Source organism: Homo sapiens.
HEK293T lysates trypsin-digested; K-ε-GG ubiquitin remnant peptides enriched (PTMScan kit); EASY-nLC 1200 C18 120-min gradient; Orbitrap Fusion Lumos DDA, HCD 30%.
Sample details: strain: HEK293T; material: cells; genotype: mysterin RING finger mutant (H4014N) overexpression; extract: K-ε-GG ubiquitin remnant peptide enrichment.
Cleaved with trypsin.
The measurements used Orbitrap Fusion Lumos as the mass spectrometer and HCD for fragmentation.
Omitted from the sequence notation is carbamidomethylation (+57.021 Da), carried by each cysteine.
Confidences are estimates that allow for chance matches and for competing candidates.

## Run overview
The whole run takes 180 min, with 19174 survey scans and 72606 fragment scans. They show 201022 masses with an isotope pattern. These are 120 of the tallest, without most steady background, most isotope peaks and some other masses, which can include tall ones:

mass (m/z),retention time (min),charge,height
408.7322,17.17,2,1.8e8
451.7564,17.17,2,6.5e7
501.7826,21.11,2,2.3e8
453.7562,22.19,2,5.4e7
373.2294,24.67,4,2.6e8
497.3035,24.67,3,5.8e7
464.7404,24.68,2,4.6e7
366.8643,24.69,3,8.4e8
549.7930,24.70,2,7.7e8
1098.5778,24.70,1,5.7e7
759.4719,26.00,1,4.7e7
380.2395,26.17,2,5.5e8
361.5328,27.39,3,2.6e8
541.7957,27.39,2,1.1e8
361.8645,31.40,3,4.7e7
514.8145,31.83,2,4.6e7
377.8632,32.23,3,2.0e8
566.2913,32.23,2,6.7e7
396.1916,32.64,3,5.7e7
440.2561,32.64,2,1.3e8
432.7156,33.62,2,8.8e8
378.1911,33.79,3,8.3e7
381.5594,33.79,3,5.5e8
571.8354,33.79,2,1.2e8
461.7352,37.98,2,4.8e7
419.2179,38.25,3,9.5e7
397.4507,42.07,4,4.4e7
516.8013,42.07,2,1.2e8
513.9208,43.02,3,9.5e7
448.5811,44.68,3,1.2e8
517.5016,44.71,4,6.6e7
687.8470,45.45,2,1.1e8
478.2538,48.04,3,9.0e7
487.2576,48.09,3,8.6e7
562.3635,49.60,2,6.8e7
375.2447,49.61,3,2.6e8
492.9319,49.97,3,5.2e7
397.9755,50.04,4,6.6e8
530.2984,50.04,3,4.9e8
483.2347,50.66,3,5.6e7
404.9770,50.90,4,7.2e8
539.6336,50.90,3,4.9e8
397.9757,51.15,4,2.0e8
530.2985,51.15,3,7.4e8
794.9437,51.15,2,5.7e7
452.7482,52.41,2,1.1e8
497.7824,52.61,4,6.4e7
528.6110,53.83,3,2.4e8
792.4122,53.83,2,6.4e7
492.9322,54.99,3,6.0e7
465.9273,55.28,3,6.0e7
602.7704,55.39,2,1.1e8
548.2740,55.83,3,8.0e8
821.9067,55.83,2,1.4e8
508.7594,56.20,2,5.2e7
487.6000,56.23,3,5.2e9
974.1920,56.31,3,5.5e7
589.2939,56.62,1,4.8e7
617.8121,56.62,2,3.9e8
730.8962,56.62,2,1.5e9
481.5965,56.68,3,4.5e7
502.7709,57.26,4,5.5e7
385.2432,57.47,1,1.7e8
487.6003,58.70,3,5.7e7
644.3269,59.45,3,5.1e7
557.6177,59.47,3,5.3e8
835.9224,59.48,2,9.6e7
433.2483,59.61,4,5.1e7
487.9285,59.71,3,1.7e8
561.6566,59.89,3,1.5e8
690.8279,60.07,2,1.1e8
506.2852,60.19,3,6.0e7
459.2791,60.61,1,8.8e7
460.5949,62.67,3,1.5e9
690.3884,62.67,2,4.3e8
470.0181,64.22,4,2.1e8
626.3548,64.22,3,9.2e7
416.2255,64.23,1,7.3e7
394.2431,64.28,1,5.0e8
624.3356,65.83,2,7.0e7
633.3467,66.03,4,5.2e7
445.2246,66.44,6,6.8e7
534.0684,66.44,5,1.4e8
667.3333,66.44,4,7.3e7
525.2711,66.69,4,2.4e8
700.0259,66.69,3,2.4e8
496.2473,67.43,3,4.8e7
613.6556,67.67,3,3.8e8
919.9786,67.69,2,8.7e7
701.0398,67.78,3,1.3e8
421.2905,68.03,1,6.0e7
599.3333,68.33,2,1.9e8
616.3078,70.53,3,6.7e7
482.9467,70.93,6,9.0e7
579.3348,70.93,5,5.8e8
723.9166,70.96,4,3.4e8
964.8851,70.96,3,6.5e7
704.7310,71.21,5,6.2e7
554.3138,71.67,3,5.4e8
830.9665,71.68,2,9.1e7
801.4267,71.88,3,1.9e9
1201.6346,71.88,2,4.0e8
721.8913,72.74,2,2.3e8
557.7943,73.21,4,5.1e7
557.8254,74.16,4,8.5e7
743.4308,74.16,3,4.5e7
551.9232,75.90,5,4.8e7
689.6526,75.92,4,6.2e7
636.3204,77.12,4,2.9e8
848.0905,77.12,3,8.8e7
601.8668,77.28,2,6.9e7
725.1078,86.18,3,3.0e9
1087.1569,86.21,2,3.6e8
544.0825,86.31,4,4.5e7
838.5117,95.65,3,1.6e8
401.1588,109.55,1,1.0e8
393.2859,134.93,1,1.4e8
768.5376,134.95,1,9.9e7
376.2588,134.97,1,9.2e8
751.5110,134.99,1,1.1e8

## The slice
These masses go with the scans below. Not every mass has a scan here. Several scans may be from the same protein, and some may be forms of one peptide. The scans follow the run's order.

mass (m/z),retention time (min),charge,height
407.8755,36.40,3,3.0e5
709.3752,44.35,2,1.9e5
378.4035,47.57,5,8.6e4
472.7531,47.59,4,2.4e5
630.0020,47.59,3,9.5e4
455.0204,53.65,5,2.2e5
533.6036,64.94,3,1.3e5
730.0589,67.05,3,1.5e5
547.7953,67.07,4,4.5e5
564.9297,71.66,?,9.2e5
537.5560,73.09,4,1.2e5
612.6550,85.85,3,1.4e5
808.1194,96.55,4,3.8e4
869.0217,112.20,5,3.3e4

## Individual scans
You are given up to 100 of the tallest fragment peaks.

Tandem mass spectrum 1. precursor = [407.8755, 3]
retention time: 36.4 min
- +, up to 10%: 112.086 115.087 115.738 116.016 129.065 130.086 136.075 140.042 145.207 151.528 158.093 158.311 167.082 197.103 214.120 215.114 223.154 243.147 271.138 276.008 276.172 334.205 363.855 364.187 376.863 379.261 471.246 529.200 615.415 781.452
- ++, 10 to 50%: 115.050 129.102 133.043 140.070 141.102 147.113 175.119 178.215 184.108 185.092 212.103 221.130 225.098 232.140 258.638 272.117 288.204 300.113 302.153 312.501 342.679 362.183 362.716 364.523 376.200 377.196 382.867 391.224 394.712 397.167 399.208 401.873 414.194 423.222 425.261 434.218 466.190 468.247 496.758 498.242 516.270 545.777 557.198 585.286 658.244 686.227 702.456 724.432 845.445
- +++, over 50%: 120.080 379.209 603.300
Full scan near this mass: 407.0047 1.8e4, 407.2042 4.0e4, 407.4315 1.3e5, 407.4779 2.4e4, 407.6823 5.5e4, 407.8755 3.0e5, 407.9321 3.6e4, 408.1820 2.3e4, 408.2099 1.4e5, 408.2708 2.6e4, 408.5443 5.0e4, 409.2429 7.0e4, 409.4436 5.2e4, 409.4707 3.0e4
Possible sequences:
* QTFK[GG]SHFGR: 0.99
From: Annexin A6 (ANXA6, P08133)
Fragment ions:
ion	m/z
imm R-NH3	112.086
imm F	120.080
y1-NH3	158.093
y1	175.119
b2-H2O	212.103
y2-NH3	215.114
y2	232.140
y4^2+	258.638
y5^2+	302.153
y3-NH3	362.183
y3	379.209
precursor-H2O^3+	401.873
y6^2+	423.222
y7^2+	496.758
y4	516.270
y5-H2O	585.286
y5	603.300
y6	845.445

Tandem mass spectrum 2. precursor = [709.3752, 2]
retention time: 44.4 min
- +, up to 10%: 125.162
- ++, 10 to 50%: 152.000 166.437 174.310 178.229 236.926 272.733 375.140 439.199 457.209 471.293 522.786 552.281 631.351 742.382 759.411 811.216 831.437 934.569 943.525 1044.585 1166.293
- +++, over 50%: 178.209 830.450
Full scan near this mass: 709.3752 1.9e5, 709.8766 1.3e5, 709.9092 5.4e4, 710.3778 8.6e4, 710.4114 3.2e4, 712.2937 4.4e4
Possible sequences:
* EPFTIAQGK[GG]GQK: 0.65
* EPFTIAQGKGQK[GG]: 0.20
Too few site-determining ions to place the modification firmly.
From: Protein DEK (DEK, P35659)
Fragment ions, assuming the first:
ion	m/z
b4-H2O	457.209
y9^2+	522.786
y5	631.351
y6-NH3	742.382
y6	759.411
y7	830.450
y8	943.525
y9	1044.585

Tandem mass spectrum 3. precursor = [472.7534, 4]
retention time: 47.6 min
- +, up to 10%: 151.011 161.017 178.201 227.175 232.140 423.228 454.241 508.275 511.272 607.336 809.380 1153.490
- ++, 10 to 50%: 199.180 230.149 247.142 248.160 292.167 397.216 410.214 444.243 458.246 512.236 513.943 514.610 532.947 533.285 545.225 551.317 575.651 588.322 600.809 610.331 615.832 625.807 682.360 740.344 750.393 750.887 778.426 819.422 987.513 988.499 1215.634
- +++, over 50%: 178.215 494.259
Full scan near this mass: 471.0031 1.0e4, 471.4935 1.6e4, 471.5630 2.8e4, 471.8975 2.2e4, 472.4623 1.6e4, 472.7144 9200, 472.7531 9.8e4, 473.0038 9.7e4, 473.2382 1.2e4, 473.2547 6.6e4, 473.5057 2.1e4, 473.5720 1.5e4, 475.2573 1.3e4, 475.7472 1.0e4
Possible sequences:
* YKPGK[GG]GGVPAHMFGVTK: 0.95
From: Protein ecdysoneless homolog (ECD, O95905)
Fragment ions:
ion	m/z
y2-H2O	230.149
y2	248.160
b2	292.167
y7^2+	410.214
internal PGK[GG]G	454.241
y9^2+	494.259
y15^3+	532.947
y15^3+ isotope	533.285
y5	551.317
y16^3+	575.651
y12^2+	600.809
internal PGK[GG]GGV	610.331
y6	682.360
y14^2+	750.393
y7	819.422
y9	987.513

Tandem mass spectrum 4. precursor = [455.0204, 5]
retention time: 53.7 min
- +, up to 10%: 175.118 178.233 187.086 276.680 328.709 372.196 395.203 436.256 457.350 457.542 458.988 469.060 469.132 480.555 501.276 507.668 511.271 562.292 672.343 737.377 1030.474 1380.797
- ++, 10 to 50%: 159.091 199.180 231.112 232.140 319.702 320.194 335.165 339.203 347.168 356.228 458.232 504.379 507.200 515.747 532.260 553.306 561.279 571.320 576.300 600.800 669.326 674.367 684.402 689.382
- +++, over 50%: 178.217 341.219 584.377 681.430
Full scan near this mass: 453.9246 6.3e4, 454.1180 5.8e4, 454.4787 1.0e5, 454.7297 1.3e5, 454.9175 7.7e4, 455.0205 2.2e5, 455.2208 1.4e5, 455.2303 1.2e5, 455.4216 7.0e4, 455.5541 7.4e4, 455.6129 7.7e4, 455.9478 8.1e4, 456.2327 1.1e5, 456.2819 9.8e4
Possible sequences:
* CLTGSEELYTIHPTPPAGDGR: 0.60
* something unlisted: 0.40
From: Adenylate cyclase type 8 (ADCY8, P40145), if the peptide is right
Fragment ions:
ion	m/z
y1	175.118
y2	232.140
y7^2+	335.165
y3	347.168
y12-H2O^2+	600.800
y7	669.326

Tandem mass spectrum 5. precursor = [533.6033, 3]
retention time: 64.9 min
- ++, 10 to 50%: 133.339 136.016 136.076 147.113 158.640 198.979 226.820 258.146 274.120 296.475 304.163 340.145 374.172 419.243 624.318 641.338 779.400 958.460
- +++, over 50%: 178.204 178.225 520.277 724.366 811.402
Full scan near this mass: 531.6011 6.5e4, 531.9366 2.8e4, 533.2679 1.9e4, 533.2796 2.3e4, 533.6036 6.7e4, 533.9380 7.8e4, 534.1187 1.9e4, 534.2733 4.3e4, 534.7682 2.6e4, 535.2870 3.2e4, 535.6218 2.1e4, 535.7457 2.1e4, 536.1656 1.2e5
Possible sequences:
* K[GG]NVGQFSGFPFEK: 0.90
From: Protein DEK (DEK, P35659)
Fragment ions:
ion	m/z
y1	147.113
y2-H2O	258.146
internal PFE	374.172
y4	520.277
b5-NH3	624.318
b5	641.338
y6	724.366
y7	811.402
y8	958.460

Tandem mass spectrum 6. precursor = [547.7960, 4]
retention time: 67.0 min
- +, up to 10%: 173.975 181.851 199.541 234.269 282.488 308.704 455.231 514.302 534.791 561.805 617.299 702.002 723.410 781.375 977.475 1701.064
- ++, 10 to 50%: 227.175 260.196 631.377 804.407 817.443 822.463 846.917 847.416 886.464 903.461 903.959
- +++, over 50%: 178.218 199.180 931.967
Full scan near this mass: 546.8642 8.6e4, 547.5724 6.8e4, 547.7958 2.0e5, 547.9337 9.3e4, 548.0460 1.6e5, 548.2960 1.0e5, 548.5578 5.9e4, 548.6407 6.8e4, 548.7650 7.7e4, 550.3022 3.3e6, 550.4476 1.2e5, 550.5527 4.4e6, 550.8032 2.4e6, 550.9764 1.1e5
Possible sequences:
* LIVGLMRPPAYCDAK[GG]EIK: 0.90
From: Annexin A6 (ANXA6, P08133)
Fragment ions:
ion	m/z
a2	199.180
b2	227.175
y2	260.196
y4	631.377
y6	817.443
y13^2+	846.917
y13^2+ isotope	847.416
y14^2+	903.461
y14^2+ isotope	903.959
y15^2+	931.967
y7	977.475

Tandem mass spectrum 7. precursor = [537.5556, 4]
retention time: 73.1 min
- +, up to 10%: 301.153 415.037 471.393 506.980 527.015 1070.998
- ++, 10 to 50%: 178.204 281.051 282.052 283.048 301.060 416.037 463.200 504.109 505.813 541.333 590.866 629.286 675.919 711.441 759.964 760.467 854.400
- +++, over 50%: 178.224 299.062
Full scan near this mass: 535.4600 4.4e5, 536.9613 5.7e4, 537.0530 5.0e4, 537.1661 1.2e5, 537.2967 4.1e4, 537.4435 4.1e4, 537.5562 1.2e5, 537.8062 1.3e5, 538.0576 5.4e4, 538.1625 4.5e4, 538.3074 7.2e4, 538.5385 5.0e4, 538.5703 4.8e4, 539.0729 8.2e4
Possible sequences:
* AHCFLPAGIVAVLK[GG]QRPR: 0.90
From: Protein ecdysoneless homolog (ECD, O95905)
Fragment ions:
ion	m/z
y7^2+	505.813
y13^3+	506.980
y8^2+	541.333
y9^2+	590.866
b5	629.286
y11^2+	675.919
y12^2+	711.441
y13^2+	759.964
y13^2+ isotope	760.467
b8	854.400

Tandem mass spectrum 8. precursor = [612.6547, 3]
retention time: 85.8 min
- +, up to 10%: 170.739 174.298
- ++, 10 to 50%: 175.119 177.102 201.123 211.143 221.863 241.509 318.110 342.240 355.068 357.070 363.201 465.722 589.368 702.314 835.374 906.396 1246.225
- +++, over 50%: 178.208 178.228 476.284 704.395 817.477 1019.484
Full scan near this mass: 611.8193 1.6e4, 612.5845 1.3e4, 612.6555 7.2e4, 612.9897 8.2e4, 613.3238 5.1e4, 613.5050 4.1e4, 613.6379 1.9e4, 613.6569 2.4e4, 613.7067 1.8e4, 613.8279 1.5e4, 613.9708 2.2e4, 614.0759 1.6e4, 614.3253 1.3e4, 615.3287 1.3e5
Possible sequences:
* GFGSDK[GG]EAILDIITSR: 0.99
From: Annexin A6 (ANXA6, P08133)
Fragment ions:
ion	m/z
y1	175.119
a2	177.102
y3	363.201
y4	476.284
y5	589.368
y6	704.395
y7	817.477
b8	906.396
b9	1019.484

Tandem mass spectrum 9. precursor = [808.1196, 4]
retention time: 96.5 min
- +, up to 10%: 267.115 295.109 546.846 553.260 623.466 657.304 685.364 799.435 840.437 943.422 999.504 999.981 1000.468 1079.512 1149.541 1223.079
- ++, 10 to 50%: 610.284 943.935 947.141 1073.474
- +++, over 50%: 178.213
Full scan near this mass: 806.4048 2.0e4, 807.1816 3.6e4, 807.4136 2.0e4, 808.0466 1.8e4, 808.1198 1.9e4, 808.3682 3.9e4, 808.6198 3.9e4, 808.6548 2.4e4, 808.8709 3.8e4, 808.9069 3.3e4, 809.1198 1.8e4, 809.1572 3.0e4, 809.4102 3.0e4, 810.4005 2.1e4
Possible sequences:
* GSIHDFPGFDPNQDAEALYTAMK[GG]GFGSDK: 0.60
* something unlisted: 0.40
From: Annexin A6 (ANXA6, P08133), if the peptide is right
Fragment ions:
ion	m/z
y5	553.260
y6	610.284
b6	657.304
b10	1073.474

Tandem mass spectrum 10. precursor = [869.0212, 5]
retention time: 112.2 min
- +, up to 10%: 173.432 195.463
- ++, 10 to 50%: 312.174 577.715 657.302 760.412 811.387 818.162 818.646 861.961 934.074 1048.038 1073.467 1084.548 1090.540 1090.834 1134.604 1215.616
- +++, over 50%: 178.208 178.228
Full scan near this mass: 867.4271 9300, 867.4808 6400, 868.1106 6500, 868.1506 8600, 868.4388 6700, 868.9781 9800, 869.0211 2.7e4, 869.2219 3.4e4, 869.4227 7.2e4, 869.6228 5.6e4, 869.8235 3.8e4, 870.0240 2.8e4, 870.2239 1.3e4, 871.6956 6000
Possible sequences:
* GSIHDFPGFDPNQDAEALYTAMK[GG]GFGSDKEAILDIITSR: 0.35
* GSIHDFPGFDPNQDAEALYTAMKGFGSDK[GG]EAILDIITSR: 0.25
* something unlisted: 0.40
Too few site-determining ions to place the modification firmly.
From: Annexin A6 (ANXA6, P08133), if the peptide is right
Fragment ions, assuming the first:
ion	m/z
b6	657.302
b8	811.387
y18^2+	1048.038
b10	1073.467
y21^2+	1215.616

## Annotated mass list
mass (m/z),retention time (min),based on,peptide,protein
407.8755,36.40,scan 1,QTFK[GG]SHFGR,ANXA6
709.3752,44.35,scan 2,EPFTIAQGK[GG]GQK (site uncertain),DEK
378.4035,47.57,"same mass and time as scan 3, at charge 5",YKPGK[GG]GGVPAHMFGVTK,ECD
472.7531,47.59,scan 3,YKPGK[GG]GGVPAHMFGVTK,ECD
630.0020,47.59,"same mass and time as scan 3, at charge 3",YKPGK[GG]GGVPAHMFGVTK,ECD
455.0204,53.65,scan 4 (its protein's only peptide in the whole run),CLTGSEELYTIHPTPPAGDGR (uncertain),"ADCY8, if the peptide is right (rests on one peptide)"
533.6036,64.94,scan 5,K[GG]NVGQFSGFPFEK,DEK
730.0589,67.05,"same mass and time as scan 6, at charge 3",LIVGLMRPPAYCDAK[GG]EIK,ANXA6
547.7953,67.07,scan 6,LIVGLMRPPAYCDAK[GG]EIK,ANXA6
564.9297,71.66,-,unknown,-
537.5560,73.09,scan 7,AHCFLPAGIVAVLK[GG]QRPR,ECD
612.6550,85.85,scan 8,GFGSDK[GG]EAILDIITSR,ANXA6
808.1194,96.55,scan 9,GSIHDFPGFDPNQDAEALYTAMK[GG]GFGSDK (uncertain),"ANXA6, if the peptide is right"
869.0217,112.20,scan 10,GSIHDFPGFDPNQDAEALYTAMK[GG]GFGSDKEAILDIITSR (only a guess),"ANXA6, if the peptide is right"

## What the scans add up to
- Scans 1, 6 and 8: 3 peptides of Annexin A6 (ANXA6, P08133). These scans cover residues 35-50, 85-102 and 403-411 of its 673 residues. Scans 9 and 10 may belong here too.
- Scans 2 and 5: 2 peptides of Protein DEK (DEK, P35659). These scans cover residues 76-87 and 125-137 of its 375 residues.
- Scans 3 and 7: 2 peptides of Protein ecdysoneless homolog (ECD, O95905). These scans cover residues 64-80 and 209-226 of its 644 residues.